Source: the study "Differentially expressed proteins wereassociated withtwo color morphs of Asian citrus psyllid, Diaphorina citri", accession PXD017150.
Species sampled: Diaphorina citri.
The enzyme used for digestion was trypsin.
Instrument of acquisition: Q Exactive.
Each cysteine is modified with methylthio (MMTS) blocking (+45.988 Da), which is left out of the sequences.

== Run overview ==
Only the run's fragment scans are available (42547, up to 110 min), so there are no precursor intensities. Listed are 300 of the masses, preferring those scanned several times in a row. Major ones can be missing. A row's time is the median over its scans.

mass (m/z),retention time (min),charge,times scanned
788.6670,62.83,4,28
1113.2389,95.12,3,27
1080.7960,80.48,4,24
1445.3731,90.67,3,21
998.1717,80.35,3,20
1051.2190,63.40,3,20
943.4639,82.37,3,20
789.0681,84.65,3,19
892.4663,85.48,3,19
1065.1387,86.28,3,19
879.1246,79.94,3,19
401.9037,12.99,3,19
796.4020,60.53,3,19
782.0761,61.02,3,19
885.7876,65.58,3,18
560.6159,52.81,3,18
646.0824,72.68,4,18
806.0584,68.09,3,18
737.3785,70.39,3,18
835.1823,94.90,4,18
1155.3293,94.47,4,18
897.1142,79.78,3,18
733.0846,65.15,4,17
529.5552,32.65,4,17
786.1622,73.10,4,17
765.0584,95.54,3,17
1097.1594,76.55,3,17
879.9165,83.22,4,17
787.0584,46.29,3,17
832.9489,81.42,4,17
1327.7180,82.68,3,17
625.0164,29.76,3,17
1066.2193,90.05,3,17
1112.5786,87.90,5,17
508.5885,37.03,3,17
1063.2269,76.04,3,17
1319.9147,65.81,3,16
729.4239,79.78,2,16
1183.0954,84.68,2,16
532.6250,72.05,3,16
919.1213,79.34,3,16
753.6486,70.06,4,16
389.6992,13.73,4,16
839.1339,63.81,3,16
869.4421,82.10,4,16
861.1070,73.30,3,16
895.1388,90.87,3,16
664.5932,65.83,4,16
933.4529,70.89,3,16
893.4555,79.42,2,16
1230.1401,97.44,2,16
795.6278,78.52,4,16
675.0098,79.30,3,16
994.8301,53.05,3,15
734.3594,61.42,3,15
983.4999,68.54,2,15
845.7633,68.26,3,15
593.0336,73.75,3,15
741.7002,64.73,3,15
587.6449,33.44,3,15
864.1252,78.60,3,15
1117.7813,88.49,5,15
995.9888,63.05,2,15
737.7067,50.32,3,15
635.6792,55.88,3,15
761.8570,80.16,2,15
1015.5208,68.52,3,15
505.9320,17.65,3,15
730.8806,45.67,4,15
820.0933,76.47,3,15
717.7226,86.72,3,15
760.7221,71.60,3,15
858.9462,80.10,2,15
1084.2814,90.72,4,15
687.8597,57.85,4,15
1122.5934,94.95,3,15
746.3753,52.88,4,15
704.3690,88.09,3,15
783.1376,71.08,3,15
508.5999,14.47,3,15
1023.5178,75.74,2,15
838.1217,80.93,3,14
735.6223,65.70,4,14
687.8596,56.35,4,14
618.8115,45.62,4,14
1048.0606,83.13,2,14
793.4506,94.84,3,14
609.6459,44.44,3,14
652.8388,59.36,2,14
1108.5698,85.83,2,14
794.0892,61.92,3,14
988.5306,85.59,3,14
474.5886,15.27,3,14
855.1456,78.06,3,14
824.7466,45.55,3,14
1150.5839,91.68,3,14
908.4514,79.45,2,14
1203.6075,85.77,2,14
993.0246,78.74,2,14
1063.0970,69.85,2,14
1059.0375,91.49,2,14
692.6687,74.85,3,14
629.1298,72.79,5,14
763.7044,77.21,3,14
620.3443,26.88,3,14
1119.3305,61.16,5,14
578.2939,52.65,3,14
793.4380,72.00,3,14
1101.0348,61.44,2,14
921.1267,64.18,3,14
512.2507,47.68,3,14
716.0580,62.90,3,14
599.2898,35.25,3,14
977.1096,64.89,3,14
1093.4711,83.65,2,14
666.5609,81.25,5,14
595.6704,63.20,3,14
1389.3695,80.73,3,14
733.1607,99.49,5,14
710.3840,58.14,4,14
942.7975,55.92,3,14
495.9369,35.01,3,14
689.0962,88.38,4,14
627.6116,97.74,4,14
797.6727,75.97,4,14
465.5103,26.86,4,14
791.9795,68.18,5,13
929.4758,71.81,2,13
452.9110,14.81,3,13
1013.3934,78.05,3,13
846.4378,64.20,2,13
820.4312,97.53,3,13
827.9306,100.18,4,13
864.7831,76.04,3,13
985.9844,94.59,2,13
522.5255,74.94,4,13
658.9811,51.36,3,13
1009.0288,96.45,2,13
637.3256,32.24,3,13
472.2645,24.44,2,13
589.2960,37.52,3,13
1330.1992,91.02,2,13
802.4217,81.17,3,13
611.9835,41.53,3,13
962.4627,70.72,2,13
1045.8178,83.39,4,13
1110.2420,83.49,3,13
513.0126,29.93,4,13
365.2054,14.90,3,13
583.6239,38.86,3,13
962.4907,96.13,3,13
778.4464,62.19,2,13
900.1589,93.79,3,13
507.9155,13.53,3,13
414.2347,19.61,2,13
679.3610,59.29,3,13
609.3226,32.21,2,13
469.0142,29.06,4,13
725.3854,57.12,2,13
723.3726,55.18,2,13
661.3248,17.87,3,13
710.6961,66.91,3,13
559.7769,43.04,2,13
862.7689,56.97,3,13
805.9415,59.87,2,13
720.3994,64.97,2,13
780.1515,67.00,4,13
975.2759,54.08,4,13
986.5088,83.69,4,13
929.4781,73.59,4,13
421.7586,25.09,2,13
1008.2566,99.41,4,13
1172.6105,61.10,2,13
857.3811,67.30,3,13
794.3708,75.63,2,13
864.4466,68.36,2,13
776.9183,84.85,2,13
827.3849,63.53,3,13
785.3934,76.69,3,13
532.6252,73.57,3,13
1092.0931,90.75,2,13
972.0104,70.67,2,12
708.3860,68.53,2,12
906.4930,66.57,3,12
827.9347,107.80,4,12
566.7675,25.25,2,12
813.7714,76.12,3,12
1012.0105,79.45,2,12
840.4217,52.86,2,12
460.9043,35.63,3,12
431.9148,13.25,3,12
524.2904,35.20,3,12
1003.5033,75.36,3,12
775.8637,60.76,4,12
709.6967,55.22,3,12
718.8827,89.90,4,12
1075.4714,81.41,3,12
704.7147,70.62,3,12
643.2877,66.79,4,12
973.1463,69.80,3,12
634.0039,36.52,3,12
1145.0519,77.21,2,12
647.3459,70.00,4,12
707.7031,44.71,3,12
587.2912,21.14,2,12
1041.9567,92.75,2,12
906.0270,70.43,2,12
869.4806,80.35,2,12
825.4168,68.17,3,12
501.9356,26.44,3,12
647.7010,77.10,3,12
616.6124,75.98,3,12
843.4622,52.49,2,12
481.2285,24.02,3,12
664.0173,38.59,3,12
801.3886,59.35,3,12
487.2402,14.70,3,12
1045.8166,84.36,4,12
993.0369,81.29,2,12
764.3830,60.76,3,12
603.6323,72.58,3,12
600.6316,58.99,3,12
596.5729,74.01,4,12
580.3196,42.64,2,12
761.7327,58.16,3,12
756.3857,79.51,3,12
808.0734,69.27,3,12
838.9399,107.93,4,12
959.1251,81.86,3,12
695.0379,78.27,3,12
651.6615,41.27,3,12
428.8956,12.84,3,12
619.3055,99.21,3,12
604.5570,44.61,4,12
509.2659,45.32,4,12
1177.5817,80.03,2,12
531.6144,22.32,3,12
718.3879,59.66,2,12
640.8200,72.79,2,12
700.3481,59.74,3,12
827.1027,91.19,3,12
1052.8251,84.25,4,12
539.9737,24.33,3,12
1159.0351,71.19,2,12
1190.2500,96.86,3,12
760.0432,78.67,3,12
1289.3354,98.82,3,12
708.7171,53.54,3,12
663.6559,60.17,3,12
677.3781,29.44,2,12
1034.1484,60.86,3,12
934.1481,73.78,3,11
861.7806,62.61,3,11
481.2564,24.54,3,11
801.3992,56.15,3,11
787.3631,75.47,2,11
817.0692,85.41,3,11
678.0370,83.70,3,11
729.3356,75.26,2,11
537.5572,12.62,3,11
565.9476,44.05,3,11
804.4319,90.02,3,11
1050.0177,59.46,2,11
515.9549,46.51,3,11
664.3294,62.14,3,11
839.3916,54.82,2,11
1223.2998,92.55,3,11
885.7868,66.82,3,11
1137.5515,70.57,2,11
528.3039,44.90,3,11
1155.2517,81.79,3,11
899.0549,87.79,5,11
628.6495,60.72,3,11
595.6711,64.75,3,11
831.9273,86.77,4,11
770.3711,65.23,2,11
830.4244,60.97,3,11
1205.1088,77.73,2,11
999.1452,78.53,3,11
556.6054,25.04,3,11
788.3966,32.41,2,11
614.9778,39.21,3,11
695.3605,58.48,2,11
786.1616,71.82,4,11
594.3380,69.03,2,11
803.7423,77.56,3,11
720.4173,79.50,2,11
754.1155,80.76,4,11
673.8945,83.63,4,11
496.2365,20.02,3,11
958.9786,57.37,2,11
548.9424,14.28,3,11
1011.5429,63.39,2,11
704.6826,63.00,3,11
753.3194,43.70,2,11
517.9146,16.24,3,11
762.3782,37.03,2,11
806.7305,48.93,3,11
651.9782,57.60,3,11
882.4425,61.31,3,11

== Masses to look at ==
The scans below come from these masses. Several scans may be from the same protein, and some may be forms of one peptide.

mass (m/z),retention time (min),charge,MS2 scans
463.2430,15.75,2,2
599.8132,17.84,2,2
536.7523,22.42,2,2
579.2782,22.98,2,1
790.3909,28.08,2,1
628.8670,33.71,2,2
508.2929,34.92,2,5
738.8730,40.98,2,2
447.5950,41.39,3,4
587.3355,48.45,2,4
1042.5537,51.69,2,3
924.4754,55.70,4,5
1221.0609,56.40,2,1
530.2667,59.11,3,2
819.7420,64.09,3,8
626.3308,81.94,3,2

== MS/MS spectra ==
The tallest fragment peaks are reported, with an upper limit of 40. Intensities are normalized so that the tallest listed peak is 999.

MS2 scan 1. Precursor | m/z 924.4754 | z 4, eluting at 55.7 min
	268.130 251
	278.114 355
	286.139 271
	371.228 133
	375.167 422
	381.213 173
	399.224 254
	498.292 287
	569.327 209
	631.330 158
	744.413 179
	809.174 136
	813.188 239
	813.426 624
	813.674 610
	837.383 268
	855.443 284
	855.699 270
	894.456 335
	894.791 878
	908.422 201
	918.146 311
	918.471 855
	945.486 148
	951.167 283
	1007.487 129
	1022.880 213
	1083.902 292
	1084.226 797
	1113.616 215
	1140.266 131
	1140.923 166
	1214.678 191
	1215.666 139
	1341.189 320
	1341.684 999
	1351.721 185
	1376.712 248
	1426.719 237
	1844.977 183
Ranked matches:
1. NYPAPSTLVAPNAPADRDPPLADHTQQIIWQAAR 0.90
Protein: 85/88 kDa calcium-independent phospholipase A2-like (LOC103507537, A0A3Q0IPD4)
Matched peaks: 631.330: y5+, 744.413: y6+, 1113.616: y9+, 1214.678: y10+, 1351.721: y11+, 1844.977: y16+, 1341.189: y24++, 894.456: y24+++, 1376.712: y25++, 918.146: y25+++, 951.167: y26+++, 1083.902: y30+++, 278.114: b2+, 375.167: b3+, 1084.226: b30+++, 268.130: int. PST-H2O, 286.139: int. PST, 399.224: int. PSTL, 498.292: int. PSTLV, 569.327: int. PSTLVA, 894.791: y24+++ 13C, 1341.684: y24++ 13C

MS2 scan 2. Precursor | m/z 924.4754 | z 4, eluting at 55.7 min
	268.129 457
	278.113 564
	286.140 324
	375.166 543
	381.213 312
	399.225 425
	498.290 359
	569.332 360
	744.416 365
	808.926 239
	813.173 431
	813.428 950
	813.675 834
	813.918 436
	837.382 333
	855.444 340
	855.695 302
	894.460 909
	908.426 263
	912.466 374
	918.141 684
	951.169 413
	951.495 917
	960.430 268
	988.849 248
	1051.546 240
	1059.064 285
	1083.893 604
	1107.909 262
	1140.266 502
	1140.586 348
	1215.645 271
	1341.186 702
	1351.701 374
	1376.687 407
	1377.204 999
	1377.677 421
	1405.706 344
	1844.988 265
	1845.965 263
Same precursor as scan 1 and at about the same time. Shared peaks include scan 1's y11+, y16+, y24++, y24+++, y25++, y25+++, y26+++ and y30+++.
Ranked matches:
1. NYPAPSTLVAPNAPADRDPPLADHTQQIIWQAAR 0.90
Protein: 85/88 kDa calcium-independent phospholipase A2-like (LOC103507537, A0A3Q0IPD4)
Matched peaks: 744.416: y6+, 1351.701: y11+, 1844.988: y16+, 1341.186: y24++, 894.460: y24+++, 1376.687: y25++, 918.141: y25+++, 951.169: y26+++, 988.849: y27+++, 1051.546: y29+++, 1083.893: y30+++, 278.113: b2+, 375.166: b3+, 268.129: int. PST-H2O, 286.140: int. PST, 399.225: int. PSTL, 498.290: int. PSTLV, 569.332: int. PSTLVA, 951.495: y26+++ 13C

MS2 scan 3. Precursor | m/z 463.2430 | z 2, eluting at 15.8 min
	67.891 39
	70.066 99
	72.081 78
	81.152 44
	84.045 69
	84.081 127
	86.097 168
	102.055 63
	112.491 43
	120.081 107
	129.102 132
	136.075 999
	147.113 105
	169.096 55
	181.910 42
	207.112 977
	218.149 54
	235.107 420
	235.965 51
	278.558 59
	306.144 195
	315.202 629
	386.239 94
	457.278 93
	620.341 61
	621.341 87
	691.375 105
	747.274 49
Ranked matches:
1. AYAYAAPAK 0.99
Protein: Cuticle protein 12.5-like isoform X1 (LOC103514025, A0A1S3D9B9)
Matched peaks: 147.113: y1+, 218.149: y2+, 315.202: y3+, 386.239: y4+, 457.278: y5+, 620.341: y6+, 691.375: y7+, 235.107: b2+, 306.144: b3+, 129.102: y1-H2O+, 207.112: a2+, 169.096: int. AP, 70.066: P immonium, 84.081: K-NH3 immonium, 136.075: Y immonium

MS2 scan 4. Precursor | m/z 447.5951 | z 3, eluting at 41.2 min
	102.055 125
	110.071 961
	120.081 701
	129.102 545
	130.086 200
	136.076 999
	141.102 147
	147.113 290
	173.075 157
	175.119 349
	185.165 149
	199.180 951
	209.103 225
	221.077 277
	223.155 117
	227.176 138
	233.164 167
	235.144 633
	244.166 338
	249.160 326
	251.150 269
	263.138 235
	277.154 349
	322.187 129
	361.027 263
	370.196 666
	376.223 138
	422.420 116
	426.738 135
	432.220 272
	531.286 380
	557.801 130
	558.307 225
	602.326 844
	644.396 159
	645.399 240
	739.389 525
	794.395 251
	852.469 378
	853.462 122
Ranked matches:
1. ILYVLHAVGAER 0.99
Protein: 85/88 kDa calcium-independent phospholipase A2-like (LOC103507537, A0A3Q0IPD4)
Matched peaks: 175.119: y1+, 432.220: y4+, 531.286: y5+, 602.326: y6+, 739.389: y7+, 370.196: y7++, 852.469: y8+, 426.738: y8++, 557.801: y10++, 227.176: b2+, 199.180: a2+, 209.103: int. HA, 223.155: int. LH-CO, 235.144: int. YV-CO, 249.160: int. LY-CO, 251.150: int. LH, 263.138: int. YV, 277.154: int. LY, 322.187: int. LHA, 376.223: int. LYV, 102.055: E immonium, 110.071: H immonium, 136.076: Y immonium

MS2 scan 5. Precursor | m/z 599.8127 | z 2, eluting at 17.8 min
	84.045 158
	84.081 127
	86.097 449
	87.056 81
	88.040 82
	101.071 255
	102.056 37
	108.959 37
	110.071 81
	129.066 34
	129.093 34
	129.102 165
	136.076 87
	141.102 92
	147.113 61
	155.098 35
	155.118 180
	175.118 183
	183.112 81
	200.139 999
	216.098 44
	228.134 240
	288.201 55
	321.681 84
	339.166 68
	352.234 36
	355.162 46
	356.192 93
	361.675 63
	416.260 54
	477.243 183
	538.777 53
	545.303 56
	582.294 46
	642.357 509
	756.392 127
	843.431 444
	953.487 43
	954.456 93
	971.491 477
Ranked matches:
1. NIQSNPEQIR 0.99
Protein: Laminin subunit beta-1-like isoform X1 (LOC103510414, A0A3Q0IZZ7)
Matched peaks: 175.118: y1+, 288.201: y2+, 416.260: y3+, 545.303: y4+, 642.357: y5+, 321.681: y5++, 756.392: y6+, 843.431: y7+, 971.491: y8+, 228.134: b2+, 356.192: b3+, 953.487: y8-H2O+, 954.456: y8-NH3+, 477.243: y8-H2O++, 339.166: b3-NH3+, 87.056: a1+, 200.139: a2+, 216.098: int. QS, 355.162: int. PEQ, 84.045: E-H2O immonium, 86.097: L/I immonium, 101.071: Q immonium, 102.056: E immonium

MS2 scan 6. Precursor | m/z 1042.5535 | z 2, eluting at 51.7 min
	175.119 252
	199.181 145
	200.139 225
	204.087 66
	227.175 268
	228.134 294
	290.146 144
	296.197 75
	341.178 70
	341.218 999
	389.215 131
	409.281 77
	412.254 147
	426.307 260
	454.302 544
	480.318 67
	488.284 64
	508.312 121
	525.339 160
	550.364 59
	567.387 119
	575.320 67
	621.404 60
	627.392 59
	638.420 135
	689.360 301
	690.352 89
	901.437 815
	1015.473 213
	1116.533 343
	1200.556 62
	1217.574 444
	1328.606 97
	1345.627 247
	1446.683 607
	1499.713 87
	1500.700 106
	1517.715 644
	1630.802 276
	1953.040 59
Ranked matches:
1. ILNILATQTTNPDNSVVDR 0.99
Protein: 85/88 kDa calcium-independent phospholipase A2-like (LOC103507537, A0A3Q0IPD4)
Matched peaks: 175.119: y1+, 290.146: y2+, 389.215: y3+, 488.284: y4+, 575.320: y5+, 689.360: y6+, 901.437: y8+, 1015.473: y9+, 1116.533: y10+, 1217.574: y11+, 1345.627: y12+, 1446.683: y13+, 1517.715: y14+, 1630.802: y15+, 227.175: b2+, 341.218: b3+, 454.302: b4+, 567.387: b5+, 638.420: b6+, 1200.556: y11-NH3+, 1328.606: y12-NH3+, 1499.713: y14-H2O+, 1500.700: y14-NH3+, 550.364: b5-NH3+, 621.404: b6-NH3+, 199.181: a2+, 426.307: a4+, 200.139: int. LN-CO, 228.134: int. LN, 412.254: int. NILA

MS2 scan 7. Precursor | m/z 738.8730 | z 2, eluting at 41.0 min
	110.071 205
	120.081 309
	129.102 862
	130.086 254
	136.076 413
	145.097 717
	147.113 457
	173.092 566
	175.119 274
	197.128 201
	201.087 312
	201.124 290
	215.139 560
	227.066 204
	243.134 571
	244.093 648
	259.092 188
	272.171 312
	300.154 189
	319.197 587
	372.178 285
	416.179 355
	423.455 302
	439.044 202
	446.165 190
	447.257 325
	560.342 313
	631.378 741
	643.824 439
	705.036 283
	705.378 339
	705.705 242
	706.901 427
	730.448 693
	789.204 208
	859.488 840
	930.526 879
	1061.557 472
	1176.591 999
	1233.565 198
Ranked matches:
1. TAQDMAEVAIQTAK 0.99
Protein: Laminin subunit beta-1-like isoform X1 (LOC103510414, A0A3Q0IZZ7)
Matched peaks: 147.113: y1+, 319.197: y3+, 447.257: y4+, 560.342: y5+, 631.378: y6+, 730.448: y7+, 859.488: y8+, 930.526: y9+, 1061.557: y10+, 1176.591: y11+, 173.092: b2+, 416.179: b4+, 129.102: y1-H2O+, 130.086: y1-NH3+, 201.124: y2-NH3+, 643.824: y12-H2O++, 145.097: a2+, 201.087: int. AE, 244.093: int. QD, 300.154: int. AEV

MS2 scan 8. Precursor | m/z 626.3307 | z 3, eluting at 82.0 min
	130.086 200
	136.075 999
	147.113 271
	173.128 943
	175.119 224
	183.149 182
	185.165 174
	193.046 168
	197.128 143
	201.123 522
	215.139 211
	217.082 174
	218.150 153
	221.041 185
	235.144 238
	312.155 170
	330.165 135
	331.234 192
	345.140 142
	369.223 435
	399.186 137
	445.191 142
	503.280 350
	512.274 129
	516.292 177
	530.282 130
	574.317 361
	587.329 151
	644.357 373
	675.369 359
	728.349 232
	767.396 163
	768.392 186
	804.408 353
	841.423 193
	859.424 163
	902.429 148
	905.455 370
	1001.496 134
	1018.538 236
Ranked matches:
1. SLTDIDTILTETAGDLAK 0.99
Protein: Laminin subunit beta-1-like isoform X1 (LOC103510414, A0A3Q0IZZ7)
Matched peaks: 147.113: y1+, 218.150: y2+, 331.234: y3+, 503.280: y5+, 574.317: y6+, 675.369: y7+, 804.408: y8+, 905.455: y9+, 1018.538: y10+, 201.123: b2+, 530.282: b5+, 130.086: y1-NH3+, 399.186: b4-H2O+, 512.274: b5-H2O+, 728.349: b7-H2O+, 841.423: b8-H2O+, 173.128: a2+, 197.128: int. LT-H2O, 215.139: int. LT, 217.082: int. TD, 312.155: int. LTD-H2O, 330.165: int. LTD, 345.140: int. TAGD, 445.191: int. TDID

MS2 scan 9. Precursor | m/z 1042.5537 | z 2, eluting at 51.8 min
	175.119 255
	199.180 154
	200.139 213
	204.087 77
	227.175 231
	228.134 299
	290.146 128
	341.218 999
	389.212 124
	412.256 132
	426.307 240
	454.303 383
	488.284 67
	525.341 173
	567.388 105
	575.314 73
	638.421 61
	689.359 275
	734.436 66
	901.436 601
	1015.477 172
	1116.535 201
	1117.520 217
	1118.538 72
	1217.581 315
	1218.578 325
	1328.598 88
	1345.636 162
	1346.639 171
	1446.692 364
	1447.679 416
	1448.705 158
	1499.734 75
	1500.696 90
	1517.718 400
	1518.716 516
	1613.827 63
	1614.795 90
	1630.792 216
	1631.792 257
Same precursor as scan 6 and at about the same time. The peaks in common include that scan's y8+, y9+, y10+, y11+, y12+, y13+, y14+ and y15+.
Ranked matches:
1. ILNILATQTTNPDNSVVDR 0.99
Protein: 85/88 kDa calcium-independent phospholipase A2-like (LOC103507537, A0A3Q0IPD4)
Matched peaks: 175.119: y1+, 290.146: y2+, 389.212: y3+, 488.284: y4+, 575.314: y5+, 689.359: y6+, 901.436: y8+, 1015.477: y9+, 1116.535: y10+, 1217.581: y11+, 1345.636: y12+, 1446.692: y13+, 1517.718: y14+, 1630.792: y15+, 227.175: b2+, 341.218: b3+, 454.303: b4+, 567.388: b5+, 638.421: b6+, 1328.598: y12-NH3+, 1500.696: y14-NH3+, 199.180: a2+, 426.307: a4+, 200.139: int. LN-CO, 228.134: int. LN, 412.256: int. NILA, 1218.578: y11+ 13C, 1346.639: y12+ 13C, 1518.716: y14+ 13C, 1631.792: y15+ 13C

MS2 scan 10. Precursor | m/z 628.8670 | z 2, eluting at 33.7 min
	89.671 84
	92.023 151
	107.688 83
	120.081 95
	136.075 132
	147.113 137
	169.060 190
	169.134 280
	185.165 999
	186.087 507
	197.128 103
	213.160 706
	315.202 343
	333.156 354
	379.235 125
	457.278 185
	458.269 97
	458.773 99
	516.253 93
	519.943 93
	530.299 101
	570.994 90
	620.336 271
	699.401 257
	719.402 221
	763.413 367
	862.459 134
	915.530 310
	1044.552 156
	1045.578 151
Ranked matches:
1. IVEPVVYAAPAK 0.99
Protein: Cuticle protein 12.5-like isoform X1 (LOC103514025, A0A1S3D9B9)
Matched peaks: 147.113: y1+, 315.202: y3+, 457.278: y5+, 620.336: y6+, 719.402: y7+, 915.530: y9+, 458.269: y9++, 213.160: b2+, 185.165: a2+, 169.134: int. PV-CO, 197.128: int. PV, 530.299: int. PVVYA, 136.075: Y immonium, 458.773: y9++ 13C

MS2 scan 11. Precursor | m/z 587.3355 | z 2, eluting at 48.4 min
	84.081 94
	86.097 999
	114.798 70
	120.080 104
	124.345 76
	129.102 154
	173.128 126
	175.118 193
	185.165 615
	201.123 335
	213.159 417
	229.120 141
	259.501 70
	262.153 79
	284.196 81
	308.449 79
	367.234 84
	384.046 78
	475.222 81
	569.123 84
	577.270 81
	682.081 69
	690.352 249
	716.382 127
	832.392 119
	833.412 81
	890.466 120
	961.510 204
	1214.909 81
Ranked matches:
1. VLATVIWESR 0.99
Protein: 85/88 kDa calcium-independent phospholipase A2-like (LOC103507537, A0A3Q0IPD4)
Matched peaks: 175.118: y1+, 262.153: y2+, 577.270: y4+, 690.352: y5+, 890.466: y7+, 961.510: y8+, 213.159: b2+, 284.196: b3+, 367.234: b4-H2O+, 185.165: a2+, 173.128: int. TV-CO, 201.123: int. TV, 86.097: L/I immonium

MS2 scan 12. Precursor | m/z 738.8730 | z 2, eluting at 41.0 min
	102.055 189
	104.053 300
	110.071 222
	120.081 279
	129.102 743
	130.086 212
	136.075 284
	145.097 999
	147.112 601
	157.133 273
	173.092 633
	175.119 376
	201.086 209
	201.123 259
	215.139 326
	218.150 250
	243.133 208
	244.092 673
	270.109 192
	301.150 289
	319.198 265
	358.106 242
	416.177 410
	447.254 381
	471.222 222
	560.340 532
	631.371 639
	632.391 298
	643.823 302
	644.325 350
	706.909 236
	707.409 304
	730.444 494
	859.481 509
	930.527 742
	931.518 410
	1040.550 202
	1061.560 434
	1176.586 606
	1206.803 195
Same precursor as scan 7 and at about the same time. Recurring here: scan 7's y4+, y5+, y6+, y7+, y8+, y9+, y10+ and y11+.
Ranked matches:
1. TAQDMAEVAIQTAK 0.99
Protein: Laminin subunit beta-1-like isoform X1 (LOC103510414, A0A3Q0IZZ7)
Matched peaks: 147.112: y1+, 218.150: y2+, 319.198: y3+, 447.254: y4+, 560.340: y5+, 631.371: y6+, 730.444: y7+, 859.481: y8+, 930.527: y9+, 1061.560: y10+, 1176.586: y11+, 173.092: b2+, 301.150: b3+, 416.177: b4+, 129.102: y1-H2O+, 130.086: y1-NH3+, 201.123: y2-NH3+, 643.823: y12-H2O++, 644.325: y12-NH3++, 145.097: a2+, 201.086: int. AE, 244.092: int. QD, 102.055: E immonium, 104.053: M immonium

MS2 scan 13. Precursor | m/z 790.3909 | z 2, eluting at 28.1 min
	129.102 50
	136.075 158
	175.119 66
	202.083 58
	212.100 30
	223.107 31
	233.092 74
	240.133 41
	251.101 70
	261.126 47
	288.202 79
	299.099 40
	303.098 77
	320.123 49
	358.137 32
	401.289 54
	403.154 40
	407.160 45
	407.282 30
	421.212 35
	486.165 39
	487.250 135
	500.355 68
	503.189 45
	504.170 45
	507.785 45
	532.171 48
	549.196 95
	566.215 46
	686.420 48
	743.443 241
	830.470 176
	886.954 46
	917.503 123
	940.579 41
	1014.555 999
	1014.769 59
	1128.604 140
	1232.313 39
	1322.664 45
Ranked matches:
1. YSSNNPSSGGEVILR 0.99
Protein: Laminin subunit beta-1-like isoform X1 (LOC103510414, A0A3Q0IZZ7)
Matched peaks: 175.119: y1+, 288.202: y2+, 401.289: y3+, 500.355: y4+, 686.420: y6+, 743.443: y7+, 830.470: y8+, 917.503: y9+, 1014.555: y10+, 507.785: y10++, 1128.604: y11+, 251.101: b2+, 566.215: b5+, 233.092: b2-H2O+, 320.123: b3-H2O+, 549.196: b5-NH3+, 223.107: a2+, 202.083: int. SN, 403.154: int. SSNN, 136.075: Y immonium

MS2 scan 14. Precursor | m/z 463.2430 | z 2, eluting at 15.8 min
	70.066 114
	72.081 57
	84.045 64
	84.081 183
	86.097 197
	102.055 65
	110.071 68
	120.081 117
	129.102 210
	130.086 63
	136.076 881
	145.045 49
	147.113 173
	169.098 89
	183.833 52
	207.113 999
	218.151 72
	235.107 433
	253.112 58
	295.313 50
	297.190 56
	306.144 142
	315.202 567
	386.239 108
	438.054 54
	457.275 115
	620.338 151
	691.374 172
Same precursor as scan 3 and at about the same time. Recurring here: scan 3's b3+, y1+, y2+, y3+, y4+, y5+, y6+ and y7+.
Ranked matches:
1. AYAYAAPAK 0.99
Protein: Cuticle protein 12.5-like isoform X1 (LOC103514025, A0A1S3D9B9)
Matched peaks: 147.113: y1+, 218.151: y2+, 315.202: y3+, 386.239: y4+, 457.275: y5+, 620.338: y6+, 691.374: y7+, 235.107: b2+, 306.144: b3+, 129.102: y1-H2O+, 130.086: y1-NH3+, 297.190: y3-H2O+, 207.113: a2+, 169.098: int. AP, 70.066: P immonium, 84.081: K-NH3 immonium, 136.076: Y immonium

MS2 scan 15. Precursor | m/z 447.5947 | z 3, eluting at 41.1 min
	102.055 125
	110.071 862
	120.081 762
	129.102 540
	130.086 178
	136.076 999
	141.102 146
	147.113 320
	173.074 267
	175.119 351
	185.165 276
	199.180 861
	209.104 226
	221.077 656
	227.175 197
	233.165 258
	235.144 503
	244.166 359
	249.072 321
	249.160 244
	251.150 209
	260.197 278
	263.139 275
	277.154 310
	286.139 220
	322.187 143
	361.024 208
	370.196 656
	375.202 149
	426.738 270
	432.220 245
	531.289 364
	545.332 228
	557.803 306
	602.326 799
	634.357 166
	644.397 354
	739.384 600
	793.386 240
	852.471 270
The same precursor as scan 4 and at about the same time. Recurring here: that scan's y4+, y5+, y6+, y7+, y7++, y8+, y8++ and y10++.
Ranked matches:
1. ILYVLHAVGAER 0.99
Protein: 85/88 kDa calcium-independent phospholipase A2-like (LOC103507537, A0A3Q0IPD4)
Matched peaks: 175.119: y1+, 375.202: y3+, 432.220: y4+, 531.289: y5+, 602.326: y6+, 739.384: y7+, 370.196: y7++, 852.471: y8+, 426.738: y8++, 557.803: y10++, 227.175: b2+, 199.180: a2+, 209.104: int. HA, 235.144: int. YV-CO, 249.160: int. LY-CO, 251.150: int. LH, 263.139: int. YV, 277.154: int. LY, 322.187: int. LHA, 102.055: E immonium, 110.071: H immonium, 136.076: Y immonium

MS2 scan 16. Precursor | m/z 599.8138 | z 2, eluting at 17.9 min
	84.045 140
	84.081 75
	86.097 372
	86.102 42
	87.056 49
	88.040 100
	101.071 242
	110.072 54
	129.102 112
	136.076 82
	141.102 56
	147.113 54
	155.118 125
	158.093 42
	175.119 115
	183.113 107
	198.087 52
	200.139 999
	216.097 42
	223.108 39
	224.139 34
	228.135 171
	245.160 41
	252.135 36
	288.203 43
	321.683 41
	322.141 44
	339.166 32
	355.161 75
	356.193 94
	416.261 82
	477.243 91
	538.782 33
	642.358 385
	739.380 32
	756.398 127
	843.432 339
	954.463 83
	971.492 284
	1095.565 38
Same precursor as scan 5 and at about the same time. The peaks in common include scan 5's y1+, y2+, y3+, y5+, y5++, y6+, y7+ and y8+.
Ranked matches:
1. NIQSNPEQIR 0.99
Protein: Laminin subunit beta-1-like isoform X1 (LOC103510414, A0A3Q0IZZ7)
Matched peaks: 175.119: y1+, 288.203: y2+, 416.261: y3+, 642.358: y5+, 321.683: y5++, 756.398: y6+, 843.432: y7+, 971.492: y8+, 228.135: b2+, 356.193: b3+, 158.093: y1-NH3+, 739.380: y6-NH3+, 954.463: y8-NH3+, 477.243: y8-H2O++, 339.166: b3-NH3+, 87.056: a1+, 200.139: a2+, 198.087: int. QS-H2O, 216.097: int. QS, 355.161: int. PEQ, 84.045: E-H2O immonium, 86.097: L/I immonium, 101.071: Q immonium

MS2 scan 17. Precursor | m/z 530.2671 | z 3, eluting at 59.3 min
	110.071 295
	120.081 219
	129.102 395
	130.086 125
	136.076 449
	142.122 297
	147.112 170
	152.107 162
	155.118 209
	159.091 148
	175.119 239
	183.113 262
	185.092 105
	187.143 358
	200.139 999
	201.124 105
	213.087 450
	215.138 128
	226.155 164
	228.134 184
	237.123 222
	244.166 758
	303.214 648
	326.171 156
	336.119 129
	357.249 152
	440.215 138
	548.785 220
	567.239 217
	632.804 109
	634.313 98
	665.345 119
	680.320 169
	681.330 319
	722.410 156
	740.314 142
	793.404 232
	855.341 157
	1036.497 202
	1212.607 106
Ranked matches:
1. NLPDLNELICDKR 0.99
Protein: Laminin subunit beta-1-like isoform X1 (LOC103510414, A0A3Q0IZZ7)
Matched peaks: 175.119: y1+, 303.214: y2+, 567.239: y4+, 680.320: y5+, 793.404: y6+, 1036.497: y8+, 632.804: y10++, 681.330: y11++, 228.134: b2+, 440.215: b4+, 200.139: a2+, 326.171: int. LPD

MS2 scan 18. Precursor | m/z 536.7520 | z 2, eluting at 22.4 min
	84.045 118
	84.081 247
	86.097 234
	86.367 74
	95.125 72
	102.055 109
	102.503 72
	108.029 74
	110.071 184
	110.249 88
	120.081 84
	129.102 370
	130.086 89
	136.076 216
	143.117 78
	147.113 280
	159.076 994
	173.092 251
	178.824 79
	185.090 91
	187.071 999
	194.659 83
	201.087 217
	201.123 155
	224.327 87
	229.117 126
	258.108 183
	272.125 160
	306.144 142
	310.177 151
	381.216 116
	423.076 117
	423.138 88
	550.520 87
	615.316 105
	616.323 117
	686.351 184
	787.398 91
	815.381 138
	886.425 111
Ranked matches:
1. DAAEAAYAYK 0.99
Protein: Cuticle protein 12.5-like isoform X1 (LOC103514025, A0A1S3D9B9)
Matched peaks: 147.113: y1+, 310.177: y2+, 381.216: y3+, 615.316: y5+, 686.351: y6+, 815.381: y7+, 886.425: y8+, 187.071: b2+, 258.108: b3+, 129.102: y1-H2O+, 130.086: y1-NH3+, 159.076: a2+, 173.092: int. AE-CO, 201.087: int. AE, 272.125: int. AAE, 306.144: int. AAY, 84.045: E-H2O immonium, 84.081: K-NH3 immonium, 102.055: E immonium, 136.076: Y immonium

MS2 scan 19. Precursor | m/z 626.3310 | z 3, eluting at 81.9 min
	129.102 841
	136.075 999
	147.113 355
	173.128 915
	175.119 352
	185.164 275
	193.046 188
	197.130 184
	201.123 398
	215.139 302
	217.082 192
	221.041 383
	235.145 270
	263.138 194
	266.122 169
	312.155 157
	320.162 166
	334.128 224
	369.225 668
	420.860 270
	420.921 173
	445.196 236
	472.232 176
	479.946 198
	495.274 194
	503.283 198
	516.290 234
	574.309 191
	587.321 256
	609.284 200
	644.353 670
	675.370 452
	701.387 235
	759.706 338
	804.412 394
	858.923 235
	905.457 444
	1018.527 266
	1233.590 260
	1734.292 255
The same precursor as scan 8 and at about the same time. The peaks in common include that scan's b2+, y1+, y5+, y6+, y7+, y8+, y9+ and y10+.
Ranked matches:
1. SLTDIDTILTETAGDLAK 0.90
Protein: Laminin subunit beta-1-like isoform X1 (LOC103510414, A0A3Q0IZZ7)
Matched peaks: 147.113: y1+, 503.283: y5+, 574.309: y6+, 675.370: y7+, 804.412: y8+, 905.457: y9+, 1018.527: y10+, 201.123: b2+, 129.102: y1-H2O+, 173.128: a2+, 445.196: int. TDID

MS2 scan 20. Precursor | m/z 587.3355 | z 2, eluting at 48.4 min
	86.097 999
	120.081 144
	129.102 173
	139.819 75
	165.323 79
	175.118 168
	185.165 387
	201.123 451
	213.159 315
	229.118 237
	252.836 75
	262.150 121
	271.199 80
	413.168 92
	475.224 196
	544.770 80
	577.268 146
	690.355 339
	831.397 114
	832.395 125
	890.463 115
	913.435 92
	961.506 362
The same precursor as scan 11 and at about the same time. The peaks in common include that scan's b2+, y1+, y2+, y4+, y5+, y7+ and y8+.
Ranked matches:
1. VLATVIWESR 0.99
Protein: 85/88 kDa calcium-independent phospholipase A2-like (LOC103507537, A0A3Q0IPD4)
Matched peaks: 175.118: y1+, 262.150: y2+, 577.268: y4+, 690.355: y5+, 890.463: y7+, 961.506: y8+, 213.159: b2+, 185.165: a2+, 201.123: int. TV, 86.097: L/I immonium

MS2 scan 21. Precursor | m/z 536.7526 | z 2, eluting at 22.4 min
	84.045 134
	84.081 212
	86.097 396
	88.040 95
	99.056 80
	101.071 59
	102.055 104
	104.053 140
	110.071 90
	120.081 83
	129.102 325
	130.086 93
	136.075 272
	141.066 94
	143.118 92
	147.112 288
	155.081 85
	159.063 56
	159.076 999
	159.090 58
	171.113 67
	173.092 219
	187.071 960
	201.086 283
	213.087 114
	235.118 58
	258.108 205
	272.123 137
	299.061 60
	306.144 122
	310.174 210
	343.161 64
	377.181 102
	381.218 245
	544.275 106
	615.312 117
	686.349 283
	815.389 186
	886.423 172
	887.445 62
The same precursor as scan 18 and at about the same time. Recurring here: that scan's b2+, b3+, y1+, y2+, y5+, y6+, y7+ and y8+.
Ranked matches:
1. DAAEAAYAYK 0.99
Protein: Cuticle protein 12.5-like isoform X1 (LOC103514025, A0A1S3D9B9)
Matched peaks: 147.112: y1+, 310.174: y2+, 544.275: y4+, 615.312: y5+, 686.349: y6+, 815.389: y7+, 886.423: y8+, 187.071: b2+, 258.108: b3+, 129.102: y1-H2O+, 130.086: y1-NH3+, 88.040: a1+, 159.076: a2+, 173.092: int. AE-CO, 201.086: int. AE, 272.123: int. AAE, 306.144: int. AAY, 343.161: int. AAEA, 377.181: int. AAYA, 84.045: E-H2O immonium, 84.081: K-NH3 immonium, 102.055: E immonium, 136.075: Y immonium

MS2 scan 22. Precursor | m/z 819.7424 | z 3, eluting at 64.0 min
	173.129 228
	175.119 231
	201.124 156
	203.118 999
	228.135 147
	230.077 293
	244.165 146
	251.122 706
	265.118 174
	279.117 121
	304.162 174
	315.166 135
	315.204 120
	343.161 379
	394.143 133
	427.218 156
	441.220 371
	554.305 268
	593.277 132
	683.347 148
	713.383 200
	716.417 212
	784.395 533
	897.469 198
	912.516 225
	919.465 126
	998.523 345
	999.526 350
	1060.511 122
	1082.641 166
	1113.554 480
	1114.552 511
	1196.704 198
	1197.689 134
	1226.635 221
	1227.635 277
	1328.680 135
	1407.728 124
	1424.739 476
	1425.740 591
Ranked matches:
1. FMDGGLIANNPTLDTLTEIHER 0.99
Protein: 85/88 kDa calcium-independent phospholipase A2-like (LOC103507537, A0A3Q0IPD4)
Matched peaks: 175.119: y1+, 304.162: y2+, 441.220: y3+, 554.305: y4+, 683.347: y5+, 784.395: y6+, 998.523: y8+, 1113.554: y9+, 1226.635: y10+, 1424.739: y12+, 279.117: b2+, 394.143: b3+, 251.122: a2+, 228.135: int. GGL, 230.077: int. DGG, 343.161: int. DGGL, 427.218: int. PTLD, 999.526: y8+ 13C, 1114.552: y9+ 13C, 1227.635: y10+ 13C, 1425.740: y12+ 13C

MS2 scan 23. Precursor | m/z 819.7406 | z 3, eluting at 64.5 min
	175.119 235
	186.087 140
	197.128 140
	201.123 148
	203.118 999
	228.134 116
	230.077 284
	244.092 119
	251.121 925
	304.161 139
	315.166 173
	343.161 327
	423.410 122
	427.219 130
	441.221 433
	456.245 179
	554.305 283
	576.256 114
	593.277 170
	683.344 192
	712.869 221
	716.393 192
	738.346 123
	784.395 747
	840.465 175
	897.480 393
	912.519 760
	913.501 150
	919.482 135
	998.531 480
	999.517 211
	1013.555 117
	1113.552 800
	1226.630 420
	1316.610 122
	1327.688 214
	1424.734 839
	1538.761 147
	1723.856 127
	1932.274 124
Same precursor as scan 22 and at about the same time. The peaks in common include that scan's y3+, y4+, y5+, y6+, y8+, y9+, y10+ and y12+.
Ranked matches:
1. FMDGGLIANNPTLDTLTEIHER 0.99
Protein: 85/88 kDa calcium-independent phospholipase A2-like (LOC103507537, A0A3Q0IPD4)
Matched peaks: 175.119: y1+, 304.161: y2+, 441.221: y3+, 554.305: y4+, 683.344: y5+, 784.395: y6+, 897.480: y7+, 998.531: y8+, 1113.552: y9+, 1226.630: y10+, 1327.688: y11+, 1424.734: y12+, 712.869: y12++, 1538.761: y13+, 1723.856: y15+, 251.121: a2+, 186.087: int. AN, 228.134: int. GGL, 230.077: int. DGG, 343.161: int. DGGL, 427.219: int. PTLD
Looks chimeric with: KYGLYYDDLANETPVVEEALR (3+, m/z 820.08): 716.393: y6+, 912.519: y8+, 1013.555: y9+, 1316.610: b11+

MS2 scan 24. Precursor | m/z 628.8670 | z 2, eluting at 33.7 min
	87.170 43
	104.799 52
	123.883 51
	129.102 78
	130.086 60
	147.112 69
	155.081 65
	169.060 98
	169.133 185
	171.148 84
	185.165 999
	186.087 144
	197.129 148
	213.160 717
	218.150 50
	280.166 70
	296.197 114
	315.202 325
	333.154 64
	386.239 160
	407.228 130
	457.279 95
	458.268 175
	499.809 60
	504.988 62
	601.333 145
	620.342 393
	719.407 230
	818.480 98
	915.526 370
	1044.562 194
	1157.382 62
Same precursor as scan 10 and at about the same time. The peaks in common include that scan's b2+, y1+, y3+, y5+, y6+, y7+, y9+ and y9++.
Ranked matches:
1. IVEPVVYAAPAK 0.99
Protein: Cuticle protein 12.5-like isoform X1 (LOC103514025, A0A1S3D9B9)
Matched peaks: 147.112: y1+, 218.150: y2+, 315.202: y3+, 386.239: y4+, 457.279: y5+, 620.342: y6+, 719.407: y7+, 818.480: y8+, 915.526: y9+, 458.268: y9++, 1044.562: y10+, 213.160: b2+, 129.102: y1-H2O+, 130.086: y1-NH3+, 185.165: a2+, 169.133: int. PV-CO, 197.129: int. PV, 296.197: int. PVV, 601.333: int. PVVYAA

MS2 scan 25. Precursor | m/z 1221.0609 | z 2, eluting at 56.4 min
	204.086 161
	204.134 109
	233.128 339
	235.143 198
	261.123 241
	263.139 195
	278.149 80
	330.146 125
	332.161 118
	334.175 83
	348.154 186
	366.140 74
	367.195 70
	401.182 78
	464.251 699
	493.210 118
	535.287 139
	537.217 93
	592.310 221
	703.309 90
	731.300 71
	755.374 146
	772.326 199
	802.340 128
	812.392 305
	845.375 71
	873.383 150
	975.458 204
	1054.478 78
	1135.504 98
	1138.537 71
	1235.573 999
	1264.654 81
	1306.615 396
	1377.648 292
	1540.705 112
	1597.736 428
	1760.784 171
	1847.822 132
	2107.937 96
Ranked matches:
1. YVAPYSYGYAAPYYGYGAPYGK 0.99
Protein: Cuticle protein 12.5-like isoform X1 (LOC103514025, A0A1S3D9B9)
Matched peaks: 204.134: y2+, 367.195: y3+, 464.251: y4+, 535.287: y5+, 592.310: y6+, 755.374: y7+, 812.392: y8+, 975.458: y9+, 1138.537: y10+, 1235.573: y11+, 1306.615: y12+, 1377.648: y13+, 1540.705: y14+, 1597.736: y15+, 1760.784: y16+, 1847.822: y17+, 2107.937: y19+, 1054.478: y19++, 263.139: b2+, 334.175: b3+, 1135.504: b10+, 235.143: a2+, 233.128: int. PY-CO, 261.123: int. PY, 330.146: int. PYS-H2O, 332.161: int. APY, 348.154: int. PYS, 731.300: int. PYSYGY

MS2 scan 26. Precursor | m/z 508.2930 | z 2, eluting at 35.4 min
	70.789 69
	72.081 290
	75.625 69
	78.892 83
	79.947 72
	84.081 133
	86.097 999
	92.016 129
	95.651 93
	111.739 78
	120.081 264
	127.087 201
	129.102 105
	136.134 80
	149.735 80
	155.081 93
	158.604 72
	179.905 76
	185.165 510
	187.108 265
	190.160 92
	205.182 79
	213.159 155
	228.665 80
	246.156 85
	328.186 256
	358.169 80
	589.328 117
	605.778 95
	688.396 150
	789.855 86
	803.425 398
Ranked matches:
1. IVDVLTEAR 0.99
Protein: Laminin subunit beta-1-like isoform X1 (LOC103510414, A0A3Q0IZZ7)
Matched peaks: 246.156: y2+, 589.328: y5+, 688.396: y6+, 803.425: y7+, 213.159: b2+, 328.186: b3+, 358.169: y3-NH3+, 185.165: a2+, 72.081: V immonium, 86.097: L/I immonium

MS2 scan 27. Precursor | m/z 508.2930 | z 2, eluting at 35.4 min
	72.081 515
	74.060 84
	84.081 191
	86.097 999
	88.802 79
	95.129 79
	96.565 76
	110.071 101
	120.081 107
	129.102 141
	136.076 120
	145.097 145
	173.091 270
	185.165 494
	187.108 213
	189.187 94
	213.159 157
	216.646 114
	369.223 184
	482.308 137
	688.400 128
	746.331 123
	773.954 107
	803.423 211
The same precursor as scan 26 and at about the same time. Shared peaks include that scan's b2+, y6+ and y7+.
Ranked matches:
1. IVDVLTEAR 0.90
Protein: Laminin subunit beta-1-like isoform X1 (LOC103510414, A0A3Q0IZZ7)
Matched peaks: 688.400: y6+, 803.423: y7+, 213.159: b2+, 185.165: a2+, 72.081: V immonium, 74.060: T immonium, 86.097: L/I immonium

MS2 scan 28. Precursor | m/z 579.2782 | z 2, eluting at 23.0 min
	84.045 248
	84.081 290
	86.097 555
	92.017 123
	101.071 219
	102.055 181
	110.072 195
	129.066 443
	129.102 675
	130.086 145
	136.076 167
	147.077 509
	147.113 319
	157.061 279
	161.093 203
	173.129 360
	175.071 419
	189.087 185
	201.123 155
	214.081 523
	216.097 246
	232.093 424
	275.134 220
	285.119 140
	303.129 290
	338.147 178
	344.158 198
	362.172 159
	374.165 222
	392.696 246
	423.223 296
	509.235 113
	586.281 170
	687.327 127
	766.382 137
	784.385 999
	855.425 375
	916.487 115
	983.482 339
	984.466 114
Ranked matches:
1. SSGAAPTYFEK 0.99
Protein: 85/88 kDa calcium-independent phospholipase A2-like (LOC103507537, A0A3Q0IPD4)
Matched peaks: 147.113: y1+, 423.223: y3+, 586.281: y4+, 687.327: y5+, 784.385: y6+, 392.696: y6++, 855.425: y7+, 983.482: y9+, 175.071: b2+, 232.093: b3+, 303.129: b4+, 374.165: b5+, 129.102: y1-H2O+, 130.086: y1-NH3+, 766.382: y6-H2O+, 157.061: b2-H2O+, 214.081: b3-H2O+, 285.119: b4-H2O+, 147.077: a2+, 275.134: a4+, 101.071: int. GA-CO, 129.066: int. GA, 216.097: int. SGA, 344.158: int. PTY-H2O, 362.172: int. PTY, 509.235: int. PTYF, 84.045: E-H2O immonium, 84.081: K-NH3 immonium, 102.055: E immonium, 136.076: Y immonium

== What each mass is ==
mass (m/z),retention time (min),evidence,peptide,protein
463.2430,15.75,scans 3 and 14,AYAYAAPAK,Cuticle protein 12.5-like isoform X1 (A0A1S3D9B9)
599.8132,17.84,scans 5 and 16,NIQSNPEQIR,Laminin subunit beta-1-like isoform X1 (A0A3Q0IZZ7)
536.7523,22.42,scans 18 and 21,DAAEAAYAYK,Cuticle protein 12.5-like isoform X1 (A0A1S3D9B9)
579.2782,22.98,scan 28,SSGAAPTYFEK,85/88 kDa calcium-independent phospholipase A2-like (A0A3Q0IPD4)
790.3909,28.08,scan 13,YSSNNPSSGGEVILR,Laminin subunit beta-1-like isoform X1 (A0A3Q0IZZ7)
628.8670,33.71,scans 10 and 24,IVEPVVYAAPAK,Cuticle protein 12.5-like isoform X1 (A0A1S3D9B9)
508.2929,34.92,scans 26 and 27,IVDVLTEAR,Laminin subunit beta-1-like isoform X1 (A0A3Q0IZZ7)
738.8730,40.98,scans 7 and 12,TAQDMAEVAIQTAK,Laminin subunit beta-1-like isoform X1 (A0A3Q0IZZ7)
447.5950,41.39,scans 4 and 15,ILYVLHAVGAER,85/88 kDa calcium-independent phospholipase A2-like (A0A3Q0IPD4)
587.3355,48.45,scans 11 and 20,VLATVIWESR,85/88 kDa calcium-independent phospholipase A2-like (A0A3Q0IPD4)
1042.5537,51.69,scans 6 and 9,ILNILATQTTNPDNSVVDR,85/88 kDa calcium-independent phospholipase A2-like (A0A3Q0IPD4)
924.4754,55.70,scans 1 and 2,NYPAPSTLVAPNAPADRDPPLADHTQQIIWQAAR,85/88 kDa calcium-independent phospholipase A2-like (A0A3Q0IPD4)
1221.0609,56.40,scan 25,YVAPYSYGYAAPYYGYGAPYGK,Cuticle protein 12.5-like isoform X1 (A0A1S3D9B9)
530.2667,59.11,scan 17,NLPDLNELICDKR,Laminin subunit beta-1-like isoform X1 (A0A3Q0IZZ7)
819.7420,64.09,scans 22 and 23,FMDGGLIANNPTLDTLTEIHER,85/88 kDa calcium-independent phospholipase A2-like (A0A3Q0IPD4)
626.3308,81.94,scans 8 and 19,SLTDIDTILTETAGDLAK,Laminin subunit beta-1-like isoform X1 (A0A3Q0IZZ7)

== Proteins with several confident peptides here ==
- Scans 1, 2, 4, 6, 9, 11, 15, 20, 22, 23 and 28: 6 peptides of 85/88 kDa calcium-independent phospholipase A2-like (LOC103507537, A0A3Q0IPD4). These scans cover residues 46-57, 228-272, 276-297, 352-370 and 402-411 of its 429 residues.
- Scans 3, 10, 14, 18, 21, 24 and 25: 4 peptides of Cuticle protein 12.5-like isoform X1 (LOC103514025, A0A1S3D9B9). These scans cover residues 100-118, 131-142 and 155-176 of its 197 residues.
- Scans 5, 7, 8, 12, 13, 16, 17, 19, 26 and 27: 6 peptides of Laminin subunit beta-1-like isoform X1 (LOC103510414, A0A3Q0IZZ7). These scans cover residues 199-213, 1383-1395, 1519-1528, 1540-1557 and 1582-1604 of its 1773 residues.